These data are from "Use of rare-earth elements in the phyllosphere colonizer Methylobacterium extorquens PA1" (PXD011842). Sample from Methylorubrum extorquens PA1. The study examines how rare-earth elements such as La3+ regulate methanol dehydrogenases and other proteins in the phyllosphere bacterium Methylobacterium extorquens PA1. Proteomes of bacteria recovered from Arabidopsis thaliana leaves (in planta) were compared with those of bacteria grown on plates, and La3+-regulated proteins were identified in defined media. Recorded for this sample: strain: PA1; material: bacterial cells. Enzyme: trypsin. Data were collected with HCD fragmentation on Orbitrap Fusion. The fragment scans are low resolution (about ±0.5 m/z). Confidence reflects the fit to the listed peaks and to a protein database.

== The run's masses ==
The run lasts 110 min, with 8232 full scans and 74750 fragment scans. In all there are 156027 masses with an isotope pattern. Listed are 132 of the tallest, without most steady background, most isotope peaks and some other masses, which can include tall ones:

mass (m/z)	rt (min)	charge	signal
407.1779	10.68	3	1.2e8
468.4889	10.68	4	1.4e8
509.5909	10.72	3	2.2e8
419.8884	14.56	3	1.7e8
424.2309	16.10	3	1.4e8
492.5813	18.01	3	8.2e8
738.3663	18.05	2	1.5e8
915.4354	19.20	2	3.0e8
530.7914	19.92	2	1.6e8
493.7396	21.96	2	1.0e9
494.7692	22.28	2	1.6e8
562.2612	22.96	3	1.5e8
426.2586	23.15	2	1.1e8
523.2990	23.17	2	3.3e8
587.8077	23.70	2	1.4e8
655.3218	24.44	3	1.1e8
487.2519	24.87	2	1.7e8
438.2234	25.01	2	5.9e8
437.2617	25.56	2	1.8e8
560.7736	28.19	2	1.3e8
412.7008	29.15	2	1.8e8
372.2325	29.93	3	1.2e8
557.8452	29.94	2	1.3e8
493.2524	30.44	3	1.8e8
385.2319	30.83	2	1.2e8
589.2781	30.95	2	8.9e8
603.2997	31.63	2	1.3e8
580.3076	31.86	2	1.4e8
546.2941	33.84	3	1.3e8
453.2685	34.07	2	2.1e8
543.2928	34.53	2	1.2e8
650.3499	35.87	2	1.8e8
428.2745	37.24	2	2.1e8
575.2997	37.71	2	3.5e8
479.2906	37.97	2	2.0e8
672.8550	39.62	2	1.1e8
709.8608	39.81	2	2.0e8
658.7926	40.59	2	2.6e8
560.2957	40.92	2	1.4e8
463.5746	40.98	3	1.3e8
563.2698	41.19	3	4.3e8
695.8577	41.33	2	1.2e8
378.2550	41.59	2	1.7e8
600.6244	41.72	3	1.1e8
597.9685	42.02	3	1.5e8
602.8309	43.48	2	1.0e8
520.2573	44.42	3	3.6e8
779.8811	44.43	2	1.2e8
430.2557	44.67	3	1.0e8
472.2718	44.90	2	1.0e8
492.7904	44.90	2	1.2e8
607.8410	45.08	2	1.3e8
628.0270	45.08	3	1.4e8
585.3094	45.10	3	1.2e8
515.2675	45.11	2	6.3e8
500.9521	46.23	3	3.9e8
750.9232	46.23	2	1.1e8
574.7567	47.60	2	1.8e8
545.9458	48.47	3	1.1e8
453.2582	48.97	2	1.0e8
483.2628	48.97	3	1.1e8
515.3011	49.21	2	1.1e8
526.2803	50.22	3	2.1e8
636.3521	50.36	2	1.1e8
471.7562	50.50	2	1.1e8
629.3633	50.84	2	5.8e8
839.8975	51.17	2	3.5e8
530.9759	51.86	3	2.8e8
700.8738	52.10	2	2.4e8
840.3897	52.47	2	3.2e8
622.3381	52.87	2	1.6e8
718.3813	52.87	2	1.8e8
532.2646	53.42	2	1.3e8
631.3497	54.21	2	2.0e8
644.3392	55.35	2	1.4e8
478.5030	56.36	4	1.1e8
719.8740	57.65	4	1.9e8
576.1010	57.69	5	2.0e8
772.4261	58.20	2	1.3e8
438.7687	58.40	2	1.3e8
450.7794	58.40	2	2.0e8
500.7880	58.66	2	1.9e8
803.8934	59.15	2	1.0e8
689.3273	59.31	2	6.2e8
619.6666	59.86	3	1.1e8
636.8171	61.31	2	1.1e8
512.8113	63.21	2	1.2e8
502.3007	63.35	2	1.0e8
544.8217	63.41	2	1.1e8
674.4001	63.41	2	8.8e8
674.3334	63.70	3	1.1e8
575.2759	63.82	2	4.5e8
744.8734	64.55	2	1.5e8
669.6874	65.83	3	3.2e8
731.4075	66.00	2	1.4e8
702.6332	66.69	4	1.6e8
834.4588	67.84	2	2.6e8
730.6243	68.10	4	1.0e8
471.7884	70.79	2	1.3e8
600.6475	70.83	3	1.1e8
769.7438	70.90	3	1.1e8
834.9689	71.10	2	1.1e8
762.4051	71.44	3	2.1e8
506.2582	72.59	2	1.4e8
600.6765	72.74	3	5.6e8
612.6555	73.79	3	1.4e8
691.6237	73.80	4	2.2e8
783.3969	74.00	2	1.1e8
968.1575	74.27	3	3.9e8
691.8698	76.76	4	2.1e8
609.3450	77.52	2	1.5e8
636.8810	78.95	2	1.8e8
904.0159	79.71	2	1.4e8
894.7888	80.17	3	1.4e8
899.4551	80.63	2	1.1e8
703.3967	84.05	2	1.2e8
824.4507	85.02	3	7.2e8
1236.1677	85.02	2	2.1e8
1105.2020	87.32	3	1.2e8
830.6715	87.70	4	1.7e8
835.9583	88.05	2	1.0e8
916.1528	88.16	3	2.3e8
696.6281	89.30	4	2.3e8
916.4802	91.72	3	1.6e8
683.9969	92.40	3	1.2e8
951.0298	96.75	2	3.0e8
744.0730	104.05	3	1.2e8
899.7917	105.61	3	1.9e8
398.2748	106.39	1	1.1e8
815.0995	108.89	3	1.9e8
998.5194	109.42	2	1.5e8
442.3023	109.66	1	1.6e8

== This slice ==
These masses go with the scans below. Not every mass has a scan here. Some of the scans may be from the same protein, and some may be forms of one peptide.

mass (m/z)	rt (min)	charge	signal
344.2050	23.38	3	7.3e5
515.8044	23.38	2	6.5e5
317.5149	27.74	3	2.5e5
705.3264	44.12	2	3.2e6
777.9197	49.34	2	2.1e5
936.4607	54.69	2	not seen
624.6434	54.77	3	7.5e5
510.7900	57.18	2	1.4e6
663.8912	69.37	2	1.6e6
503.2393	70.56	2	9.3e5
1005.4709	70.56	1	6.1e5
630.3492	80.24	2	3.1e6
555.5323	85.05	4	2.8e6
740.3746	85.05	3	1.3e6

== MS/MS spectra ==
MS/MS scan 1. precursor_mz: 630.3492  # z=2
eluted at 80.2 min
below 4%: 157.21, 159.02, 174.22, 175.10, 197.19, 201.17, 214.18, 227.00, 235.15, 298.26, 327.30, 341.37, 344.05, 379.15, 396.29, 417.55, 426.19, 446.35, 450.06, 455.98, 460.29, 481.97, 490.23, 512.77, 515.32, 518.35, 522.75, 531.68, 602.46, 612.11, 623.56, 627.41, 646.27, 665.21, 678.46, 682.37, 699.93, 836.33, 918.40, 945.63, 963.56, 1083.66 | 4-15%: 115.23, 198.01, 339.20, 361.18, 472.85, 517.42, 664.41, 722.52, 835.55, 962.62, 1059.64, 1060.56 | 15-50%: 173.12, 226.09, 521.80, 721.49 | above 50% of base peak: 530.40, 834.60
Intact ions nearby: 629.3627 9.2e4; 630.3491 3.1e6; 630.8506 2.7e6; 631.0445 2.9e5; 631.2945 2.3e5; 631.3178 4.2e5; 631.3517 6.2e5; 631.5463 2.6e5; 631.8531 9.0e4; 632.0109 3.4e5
Ion assignments:
175.10,y(1)
361.18,y(2)
517.42,y(4)
664.41,y(5)
721.49,y(6)
834.60,y(7)
962.62,y(8)
1059.64,y(9)
530.40,y(9)^2+
201.17,b(2)
945.63,y(8)-NH3
173.12,a(2)
518.35,y(4) isotope
665.21,y(5) isotope
722.52,y(6) isotope
835.55,y(7) isotope
963.56,y(8) isotope
1060.56,y(9) isotope
Match: SIPQLGFGVWR
Probability: 99%
Next best: none found
From: Oxidoreductase (BK022_00745, A0A1S1P982, Methylorubrum extorquens)

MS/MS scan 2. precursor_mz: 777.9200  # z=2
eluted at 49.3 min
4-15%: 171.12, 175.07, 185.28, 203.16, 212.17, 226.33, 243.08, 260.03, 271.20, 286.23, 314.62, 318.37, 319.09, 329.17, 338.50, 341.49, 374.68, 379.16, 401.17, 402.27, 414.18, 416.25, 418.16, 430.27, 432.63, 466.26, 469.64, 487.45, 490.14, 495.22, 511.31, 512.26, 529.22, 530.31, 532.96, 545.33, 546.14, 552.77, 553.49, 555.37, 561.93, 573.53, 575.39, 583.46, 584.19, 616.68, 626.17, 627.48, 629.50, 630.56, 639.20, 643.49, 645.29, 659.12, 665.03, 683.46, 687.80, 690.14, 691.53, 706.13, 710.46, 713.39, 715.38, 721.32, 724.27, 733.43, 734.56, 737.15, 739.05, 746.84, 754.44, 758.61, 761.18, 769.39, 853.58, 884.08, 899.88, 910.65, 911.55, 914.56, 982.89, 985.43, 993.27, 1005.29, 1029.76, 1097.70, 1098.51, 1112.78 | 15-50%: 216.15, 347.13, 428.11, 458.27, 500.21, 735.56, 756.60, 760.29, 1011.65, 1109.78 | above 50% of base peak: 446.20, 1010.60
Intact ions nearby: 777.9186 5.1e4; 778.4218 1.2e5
Ion assignments:
175.07,y(1)
401.17,y(3)
458.27,y(4)
1010.60,y(9)
1109.78,y(10)
216.15,b(3)
347.13,b(4)
446.20,b(5)
545.33,b(6)
1097.70,b(11)
286.23,y(2)-H2O
329.17,b(4)-H2O
319.09,a(4)
418.16,a(5)
713.39,a(8)
555.37,y(10)^2+ or y(5)-H2O
1011.65,y(9) isotope
1098.51,b(11) isotope
Match: SGAMVVPVKIDGPER
Probability: 99%
Next best: none found
From: Putative bifunctional protein (Aas-like): 2-acylglycerophosphoethanolamine acyltransferase and Acyl-acyl carrier protein synthetase (TK0001_4507, A0A2N9AUV6, Methylorubrum extorquens)

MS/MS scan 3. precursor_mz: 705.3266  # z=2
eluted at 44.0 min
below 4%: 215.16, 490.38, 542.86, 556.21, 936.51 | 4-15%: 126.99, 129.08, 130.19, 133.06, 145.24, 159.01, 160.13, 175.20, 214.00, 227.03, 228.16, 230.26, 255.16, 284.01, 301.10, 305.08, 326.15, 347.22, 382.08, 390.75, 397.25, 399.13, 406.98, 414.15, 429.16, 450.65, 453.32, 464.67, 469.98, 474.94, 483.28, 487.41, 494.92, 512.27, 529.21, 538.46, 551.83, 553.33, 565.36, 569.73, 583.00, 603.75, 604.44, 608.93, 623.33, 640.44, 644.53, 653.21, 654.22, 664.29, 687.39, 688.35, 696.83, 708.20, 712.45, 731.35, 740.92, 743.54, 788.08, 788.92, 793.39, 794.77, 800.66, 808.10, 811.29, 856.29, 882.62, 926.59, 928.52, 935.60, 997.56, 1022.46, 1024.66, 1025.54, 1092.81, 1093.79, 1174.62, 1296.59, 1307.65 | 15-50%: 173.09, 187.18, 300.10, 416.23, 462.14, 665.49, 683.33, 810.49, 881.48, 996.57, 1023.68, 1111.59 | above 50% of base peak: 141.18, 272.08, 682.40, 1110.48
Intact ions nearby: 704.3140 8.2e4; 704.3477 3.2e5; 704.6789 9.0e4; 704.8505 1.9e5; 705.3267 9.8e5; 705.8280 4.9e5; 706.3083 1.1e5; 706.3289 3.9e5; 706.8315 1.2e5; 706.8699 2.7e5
Ion assignments:
175.20,y(1)
347.22,y(3)
462.14,y(4)
682.40,y(6)
810.49,y(7)
881.48,y(8)
996.57,y(9)
1110.48,y(10)
1296.59,y(11)
300.10,b(2)
414.15,b(3)
529.21,b(4)
664.29,y(6)-H2O
793.39,y(7)-NH3
397.25,b(3)-NH3
512.27,b(4)-NH3
272.08,a(2)
159.01,Imm-W
683.33,y(6) isotope
811.29,y(7) isotope
882.62,y(8) isotope
997.56,y(9) isotope
1111.59,y(10) isotope
Match: LWNDAQGYDATR
Probability: 99%
Next best: none found
From: Oxidoreductase (BK022_00745, A0A1S1P982, Methylorubrum extorquens)

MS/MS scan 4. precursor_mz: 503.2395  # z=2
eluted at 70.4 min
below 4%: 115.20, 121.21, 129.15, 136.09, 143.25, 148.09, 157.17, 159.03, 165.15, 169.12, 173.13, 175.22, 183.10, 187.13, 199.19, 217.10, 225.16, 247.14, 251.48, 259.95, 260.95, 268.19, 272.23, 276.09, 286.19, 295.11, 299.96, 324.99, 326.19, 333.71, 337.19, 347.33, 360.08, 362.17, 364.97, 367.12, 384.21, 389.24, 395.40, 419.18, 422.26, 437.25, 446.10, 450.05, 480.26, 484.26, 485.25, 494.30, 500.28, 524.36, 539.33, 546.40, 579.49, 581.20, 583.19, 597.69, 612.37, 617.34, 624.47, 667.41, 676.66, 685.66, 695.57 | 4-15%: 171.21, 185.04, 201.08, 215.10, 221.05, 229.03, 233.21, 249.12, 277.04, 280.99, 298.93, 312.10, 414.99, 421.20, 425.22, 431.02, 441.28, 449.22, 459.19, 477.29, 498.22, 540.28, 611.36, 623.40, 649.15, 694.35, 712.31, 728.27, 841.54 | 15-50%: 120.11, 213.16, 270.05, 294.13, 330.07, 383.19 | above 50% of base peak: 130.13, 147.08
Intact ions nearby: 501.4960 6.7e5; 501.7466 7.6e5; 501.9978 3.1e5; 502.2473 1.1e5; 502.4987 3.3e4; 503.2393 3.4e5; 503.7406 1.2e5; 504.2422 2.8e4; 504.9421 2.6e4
Ion assignments:
147.08,y(1)
294.13,y(2)
623.40,y(5)
171.21,b(2)
268.19,b(3)
383.19,b(4)
480.26,b(5)
611.36,b(6)
712.31,b(7)
130.13,y(1)-NH3
276.09,y(2)-H2O
694.35,b(7)-H2O
120.11,Imm-F
384.21,b(4) isotope
612.37,b(6) isotope
624.47,y(5) isotope
Match: IGPDPMTFQ
Probability: 99%
Next best: none found
From: Oxidoreductase (BK022_00745, A0A1S1P982, Methylorubrum extorquens)

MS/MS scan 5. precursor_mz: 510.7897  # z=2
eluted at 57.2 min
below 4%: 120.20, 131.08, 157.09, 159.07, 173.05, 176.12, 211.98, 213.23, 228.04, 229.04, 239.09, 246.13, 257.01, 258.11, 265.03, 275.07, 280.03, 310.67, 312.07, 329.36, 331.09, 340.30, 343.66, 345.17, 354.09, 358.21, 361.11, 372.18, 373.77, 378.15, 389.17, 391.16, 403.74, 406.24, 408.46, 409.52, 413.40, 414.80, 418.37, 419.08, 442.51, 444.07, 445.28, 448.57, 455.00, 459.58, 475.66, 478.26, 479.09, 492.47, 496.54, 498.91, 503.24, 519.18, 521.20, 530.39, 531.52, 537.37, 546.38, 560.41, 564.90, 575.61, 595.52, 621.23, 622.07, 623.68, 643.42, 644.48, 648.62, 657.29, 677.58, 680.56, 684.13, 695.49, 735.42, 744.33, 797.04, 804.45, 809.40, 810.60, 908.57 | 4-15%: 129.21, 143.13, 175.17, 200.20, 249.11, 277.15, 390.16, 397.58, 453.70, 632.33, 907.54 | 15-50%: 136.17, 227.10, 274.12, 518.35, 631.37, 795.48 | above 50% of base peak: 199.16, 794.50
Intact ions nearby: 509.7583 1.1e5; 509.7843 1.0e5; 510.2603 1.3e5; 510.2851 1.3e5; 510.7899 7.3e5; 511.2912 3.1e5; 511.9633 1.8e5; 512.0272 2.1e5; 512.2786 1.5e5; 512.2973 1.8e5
Ion assignments:
175.17,y(1)
274.12,y(2)
389.17,y(3)
518.35,y(4)
631.37,y(5)
794.50,y(6)
907.54,y(7)
227.10,b(2)
390.16,b(3)
503.24,b(4)
157.09,y(1)-H2O
199.16,a(2)
136.17,Imm-Y
391.16,b(3) isotope
519.18,y(4) isotope
795.48,y(6) isotope
908.57,y(7) isotope
Match: LIYLEDVR
Probability: 99%
Next best: none found
From: Putative bifunctional protein (Aas-like): 2-acylglycerophosphoethanolamine acyltransferase and Acyl-acyl carrier protein synthetase (TK0001_4507, A0A2N9AUV6, Methylorubrum extorquens)

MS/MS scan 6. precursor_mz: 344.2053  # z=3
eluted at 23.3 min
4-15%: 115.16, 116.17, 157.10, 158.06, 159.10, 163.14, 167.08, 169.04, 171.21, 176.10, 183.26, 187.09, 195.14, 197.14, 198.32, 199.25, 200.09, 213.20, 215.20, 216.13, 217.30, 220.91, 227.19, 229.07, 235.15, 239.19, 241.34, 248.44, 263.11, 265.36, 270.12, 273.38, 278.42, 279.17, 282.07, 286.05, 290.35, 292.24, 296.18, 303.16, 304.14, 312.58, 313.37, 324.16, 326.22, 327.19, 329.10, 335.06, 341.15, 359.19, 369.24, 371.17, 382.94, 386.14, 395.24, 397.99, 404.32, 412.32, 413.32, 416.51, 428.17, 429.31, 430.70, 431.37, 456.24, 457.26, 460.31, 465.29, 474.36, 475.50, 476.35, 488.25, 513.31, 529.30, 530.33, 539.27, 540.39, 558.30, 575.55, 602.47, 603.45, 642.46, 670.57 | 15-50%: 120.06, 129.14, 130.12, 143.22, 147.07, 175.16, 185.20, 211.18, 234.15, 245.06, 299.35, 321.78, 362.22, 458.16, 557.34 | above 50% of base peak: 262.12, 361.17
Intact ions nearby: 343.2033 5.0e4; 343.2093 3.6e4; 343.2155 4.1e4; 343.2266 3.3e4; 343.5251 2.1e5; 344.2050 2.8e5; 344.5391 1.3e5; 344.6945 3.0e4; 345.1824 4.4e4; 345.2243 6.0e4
Ion assignments:
175.16,y(1)
262.12,y(2)
361.17,y(3)
474.36,y(4)
430.70,y(7)^2+
171.21,b(2)
327.19,b(3)
456.24,b(4)
557.34,b(5)
157.10,y(1)-H2O
158.06,y(1)-NH3
539.27,b(5)-H2O
143.22,a(2)
362.22,y(3) isotope
540.39,b(5)-H2O isotope
Match: GLRETIVSR
Probability: 99%
Next best: none found
From: Oxidoreductase (BK022_00745, A0A1S1P982, Methylorubrum extorquens)

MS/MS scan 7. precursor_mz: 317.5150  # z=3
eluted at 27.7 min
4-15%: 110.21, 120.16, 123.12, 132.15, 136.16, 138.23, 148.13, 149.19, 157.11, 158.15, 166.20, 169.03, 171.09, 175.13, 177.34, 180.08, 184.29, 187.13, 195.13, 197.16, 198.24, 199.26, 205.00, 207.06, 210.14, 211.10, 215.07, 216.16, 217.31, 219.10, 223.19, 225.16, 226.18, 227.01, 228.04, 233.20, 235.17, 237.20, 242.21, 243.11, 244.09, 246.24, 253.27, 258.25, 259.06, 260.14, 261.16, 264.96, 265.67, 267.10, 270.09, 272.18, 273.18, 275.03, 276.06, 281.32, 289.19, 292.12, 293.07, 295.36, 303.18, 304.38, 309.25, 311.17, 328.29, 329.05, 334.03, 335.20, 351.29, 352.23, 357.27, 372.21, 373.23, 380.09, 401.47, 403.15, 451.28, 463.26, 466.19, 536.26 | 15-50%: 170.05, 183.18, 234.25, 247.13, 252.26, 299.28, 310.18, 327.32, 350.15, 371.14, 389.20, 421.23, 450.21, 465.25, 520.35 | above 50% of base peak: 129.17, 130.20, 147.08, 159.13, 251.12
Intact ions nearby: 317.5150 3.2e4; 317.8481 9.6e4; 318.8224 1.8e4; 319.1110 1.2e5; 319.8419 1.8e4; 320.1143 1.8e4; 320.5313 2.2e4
Ion assignments:
147.08,y(1)
260.14,y(2)
389.20,y(3)
251.12,b(2)
350.15,b(3)
465.25,b(4)
129.17,y(1)-H2O
Match: LHVDPELK
Probability: 98%
Next best: none found
From: Putative bifunctional protein (Aas-like): 2-acylglycerophosphoethanolamine acyltransferase and Acyl-acyl carrier protein synthetase (TK0001_4507, A0A2N9AUV6, Methylorubrum extorquens)

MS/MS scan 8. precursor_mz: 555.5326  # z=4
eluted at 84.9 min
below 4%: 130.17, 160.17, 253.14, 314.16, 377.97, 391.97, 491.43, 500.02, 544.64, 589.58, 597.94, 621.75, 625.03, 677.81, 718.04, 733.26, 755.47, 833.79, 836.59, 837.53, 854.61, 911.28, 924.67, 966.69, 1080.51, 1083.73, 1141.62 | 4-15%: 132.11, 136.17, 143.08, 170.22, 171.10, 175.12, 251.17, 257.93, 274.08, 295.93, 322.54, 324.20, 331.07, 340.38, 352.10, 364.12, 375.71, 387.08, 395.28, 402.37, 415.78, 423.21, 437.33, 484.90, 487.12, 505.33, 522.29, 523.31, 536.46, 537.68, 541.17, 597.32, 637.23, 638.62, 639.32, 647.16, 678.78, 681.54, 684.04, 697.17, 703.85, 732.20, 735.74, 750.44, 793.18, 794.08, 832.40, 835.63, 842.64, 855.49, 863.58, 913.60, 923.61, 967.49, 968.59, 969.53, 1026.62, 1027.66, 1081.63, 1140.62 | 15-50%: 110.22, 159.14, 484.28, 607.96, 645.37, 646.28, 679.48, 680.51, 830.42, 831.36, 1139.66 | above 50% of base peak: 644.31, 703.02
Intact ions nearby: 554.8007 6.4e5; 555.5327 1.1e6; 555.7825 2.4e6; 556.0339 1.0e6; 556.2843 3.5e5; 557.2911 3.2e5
Ion assignments:
175.12,y(1)
644.31,y(5)
830.42,y(6)
415.78,y(6)^2+
967.49,y(7)
484.28,y(7)^2+
1080.51,y(8)
597.32,y(9)^2+
735.74,y(11)^2+
793.18,y(12)^2+
842.64,y(13)^2+
607.96,y(14)^3+
703.02,y(17)^3+
171.10,b(2)
536.46,b(5)
750.44,b(7)
863.58,b(8)
1026.62,b(9)
1139.66,b(10)
110.22,Imm-H
136.17,Imm-Y
159.14,Imm-W
645.37,y(5) isotope
831.36,y(6) isotope
1027.66,b(9) isotope
1140.62,b(10) isotope
Match: LGLDHVDLYLIHWPC[Carbamidomethyl]PDR
Probability: 99%
Next best: none found
From: Oxidoreductase (BK022_00745, A0A1S1P982, Methylorubrum extorquens)

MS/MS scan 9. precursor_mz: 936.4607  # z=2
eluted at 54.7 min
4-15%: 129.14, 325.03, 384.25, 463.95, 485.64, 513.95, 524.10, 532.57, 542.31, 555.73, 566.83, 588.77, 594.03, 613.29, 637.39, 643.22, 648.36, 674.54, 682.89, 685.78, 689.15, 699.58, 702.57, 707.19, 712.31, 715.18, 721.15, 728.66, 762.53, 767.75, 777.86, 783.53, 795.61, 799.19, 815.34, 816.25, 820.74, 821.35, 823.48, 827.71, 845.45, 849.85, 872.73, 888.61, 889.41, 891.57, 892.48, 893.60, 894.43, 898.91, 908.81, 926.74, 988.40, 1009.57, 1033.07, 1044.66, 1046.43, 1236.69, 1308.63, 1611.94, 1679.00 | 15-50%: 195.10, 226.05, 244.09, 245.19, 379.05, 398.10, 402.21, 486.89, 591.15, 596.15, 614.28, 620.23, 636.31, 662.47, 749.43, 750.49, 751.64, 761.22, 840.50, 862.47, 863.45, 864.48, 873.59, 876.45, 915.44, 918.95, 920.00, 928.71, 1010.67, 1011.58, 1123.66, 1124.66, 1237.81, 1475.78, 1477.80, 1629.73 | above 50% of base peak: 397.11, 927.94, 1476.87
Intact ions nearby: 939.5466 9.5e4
Ion assignments:
244.09,y(2)
402.21,y(4)
863.45,y(9)
1123.66,y(11)
1236.69,y(12)
1475.78,y(15)
195.10,b(2)
397.11,b(4)
636.31,b(7)
749.43,b(8)
862.47,b(9)
1009.57,b(10)
129.14,y(1)-H2O
384.25,y(4)-H2O
379.05,b(4)-H2O
927.94,parent-H2O^2+
398.10,b(4) isotope
750.49,b(8) isotope
Match: HGSDPAAILFTSGSEGTPK
Probability: 99%
Next best: none found
From: Putative bifunctional protein (Aas-like): 2-acylglycerophosphoethanolamine acyltransferase and Acyl-acyl carrier protein synthetase (TK0001_4507, A0A2N9AUV6, Methylorubrum extorquens)

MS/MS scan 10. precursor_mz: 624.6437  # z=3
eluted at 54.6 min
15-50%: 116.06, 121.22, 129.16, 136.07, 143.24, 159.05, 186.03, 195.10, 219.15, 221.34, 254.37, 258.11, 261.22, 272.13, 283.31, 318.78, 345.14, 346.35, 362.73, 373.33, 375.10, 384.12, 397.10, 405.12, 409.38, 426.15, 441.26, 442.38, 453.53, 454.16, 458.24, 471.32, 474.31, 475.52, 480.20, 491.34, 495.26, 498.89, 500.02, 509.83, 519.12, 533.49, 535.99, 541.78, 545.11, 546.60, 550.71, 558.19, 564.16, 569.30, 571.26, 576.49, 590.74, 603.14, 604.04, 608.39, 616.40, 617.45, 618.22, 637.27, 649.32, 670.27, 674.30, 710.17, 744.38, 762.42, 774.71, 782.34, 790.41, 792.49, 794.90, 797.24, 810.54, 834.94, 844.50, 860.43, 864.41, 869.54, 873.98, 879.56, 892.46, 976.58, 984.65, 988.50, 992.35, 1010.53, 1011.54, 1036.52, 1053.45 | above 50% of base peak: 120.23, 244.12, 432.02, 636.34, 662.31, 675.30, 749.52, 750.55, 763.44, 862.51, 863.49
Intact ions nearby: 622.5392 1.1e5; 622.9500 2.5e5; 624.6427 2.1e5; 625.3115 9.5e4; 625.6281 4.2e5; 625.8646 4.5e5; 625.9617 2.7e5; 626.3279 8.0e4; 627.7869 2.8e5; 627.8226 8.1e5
The same neutral mass as scan 9, at another charge and at about the same time. Recurring here: that scan's b(2), b(4), b(7), b(8), b(9) and y(2).
Ion assignments:
244.12,y(2)
345.14,y(3)
675.30,y(7)
762.42,y(8)
1010.53,y(10)
195.10,b(2)
397.10,b(4)
283.31,b(6)^2+
636.34,b(7)
318.78,b(7)^2+
749.52,b(8)
862.51,b(9)
432.02,b(9)^2+
129.16,y(1)-H2O
744.38,y(8)-H2O
120.23,Imm-F
1011.54,y(10) isotope
Match: HGSDPAAILFTSGSEGTPK
Probability: 99%
Next best: none found
From: Putative bifunctional protein (Aas-like): 2-acylglycerophosphoethanolamine acyltransferase and Acyl-acyl carrier protein synthetase (TK0001_4507, A0A2N9AUV6, Methylorubrum extorquens)

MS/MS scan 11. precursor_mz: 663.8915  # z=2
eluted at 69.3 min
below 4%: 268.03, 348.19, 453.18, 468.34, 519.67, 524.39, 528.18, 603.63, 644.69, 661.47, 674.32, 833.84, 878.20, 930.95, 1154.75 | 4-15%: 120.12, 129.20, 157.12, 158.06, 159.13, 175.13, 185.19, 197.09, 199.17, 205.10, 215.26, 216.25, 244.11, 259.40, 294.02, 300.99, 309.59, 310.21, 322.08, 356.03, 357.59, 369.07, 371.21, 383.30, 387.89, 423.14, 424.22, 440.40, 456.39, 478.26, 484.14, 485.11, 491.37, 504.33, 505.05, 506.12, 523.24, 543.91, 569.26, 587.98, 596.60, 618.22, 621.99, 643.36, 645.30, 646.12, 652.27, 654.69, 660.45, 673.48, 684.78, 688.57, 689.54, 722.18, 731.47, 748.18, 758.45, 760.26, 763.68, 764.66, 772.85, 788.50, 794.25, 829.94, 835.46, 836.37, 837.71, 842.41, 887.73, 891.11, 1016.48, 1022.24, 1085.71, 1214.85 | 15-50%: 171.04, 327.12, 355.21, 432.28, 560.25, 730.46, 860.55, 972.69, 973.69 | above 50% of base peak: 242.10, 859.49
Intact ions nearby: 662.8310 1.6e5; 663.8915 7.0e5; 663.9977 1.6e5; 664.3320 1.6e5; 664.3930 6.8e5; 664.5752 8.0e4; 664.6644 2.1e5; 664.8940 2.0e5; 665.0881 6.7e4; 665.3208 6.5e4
Ion assignments:
175.13,y(1)
432.28,y(4)
560.25,y(5)
673.48,y(6)
730.46,y(7)
859.49,y(8)
972.69,y(9)
1085.71,y(10)
171.04,b(2)
242.10,b(3)
355.21,b(4)
468.34,b(5)
157.12,y(1)-H2O
327.12,a(4)
440.40,a(5)
356.03,b(4) isotope
674.32,y(6) isotope
731.47,y(7) isotope
860.55,y(8) isotope
973.69,y(9) isotope
Match: LGALIEGIQGSLR
Probability: 99%
Next best: none found
From: Putative bifunctional protein (Aas-like): 2-acylglycerophosphoethanolamine acyltransferase and Acyl-acyl carrier protein synthetase (TK0001_4507, A0A2N9AUV6, Methylorubrum extorquens)

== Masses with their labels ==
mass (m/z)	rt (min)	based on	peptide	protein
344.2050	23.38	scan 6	GLRETIVSR	Oxidoreductase (A0A1S1P982)
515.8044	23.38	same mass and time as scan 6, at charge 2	GLRETIVSR	Oxidoreductase (A0A1S1P982)
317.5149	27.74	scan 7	LHVDPELK	Putative bifunctional protein (Aas-like): 2-acylglycerophosphoethanolamine acyltransferase and Acyl-acyl carrier protein synthetase (A0A2N9AUV6)
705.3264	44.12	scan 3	LWNDAQGYDATR	Oxidoreductase (A0A1S1P982)
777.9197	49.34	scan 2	SGAMVVPVKIDGPER	Putative bifunctional protein (Aas-like): 2-acylglycerophosphoethanolamine acyltransferase and Acyl-acyl carrier protein synthetase (A0A2N9AUV6)
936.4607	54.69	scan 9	HGSDPAAILFTSGSEGTPK	Putative bifunctional protein (Aas-like): 2-acylglycerophosphoethanolamine acyltransferase and Acyl-acyl carrier protein synthetase (A0A2N9AUV6)
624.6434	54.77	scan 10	HGSDPAAILFTSGSEGTPK	Putative bifunctional protein (Aas-like): 2-acylglycerophosphoethanolamine acyltransferase and Acyl-acyl carrier protein synthetase (A0A2N9AUV6)
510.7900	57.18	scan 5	LIYLEDVR	Putative bifunctional protein (Aas-like): 2-acylglycerophosphoethanolamine acyltransferase and Acyl-acyl carrier protein synthetase (A0A2N9AUV6)
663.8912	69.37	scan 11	LGALIEGIQGSLR	Putative bifunctional protein (Aas-like): 2-acylglycerophosphoethanolamine acyltransferase and Acyl-acyl carrier protein synthetase (A0A2N9AUV6)
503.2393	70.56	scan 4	IGPDPMTFQ	Oxidoreductase (A0A1S1P982)
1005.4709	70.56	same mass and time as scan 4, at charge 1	IGPDPMTFQ	Oxidoreductase (A0A1S1P982)
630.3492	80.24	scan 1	SIPQLGFGVWR	Oxidoreductase (A0A1S1P982)
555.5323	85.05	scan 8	LGLDHVDLYLIHWPC[Carbamidomethyl]PDR	Oxidoreductase (A0A1S1P982)
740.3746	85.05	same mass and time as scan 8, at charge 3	LGLDHVDLYLIHWPC[Carbamidomethyl]PDR	Oxidoreductase (A0A1S1P982)

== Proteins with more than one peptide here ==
- Scans 1, 3, 4, 6 and 8: 5 peptides of Oxidoreductase (BK022_00745, A0A1S1P982, Methylorubrum extorquens). These scans cover residues 17-27, 63-71, 80-91, 101-118 and 270-278 of its 278 residues.
- Scans 2, 5, 7, 9, 10 and 11: 5 peptides of Putative bifunctional protein (Aas-like): 2-acylglycerophosphoethanolamine acyltransferase and Acyl-acyl carrier protein synthetase (TK0001_4507, A0A2N9AUV6, Methylorubrum extorquens). These scans cover residues 553-567, 596-603, 746-766 and 789-807 of its 1138 residues.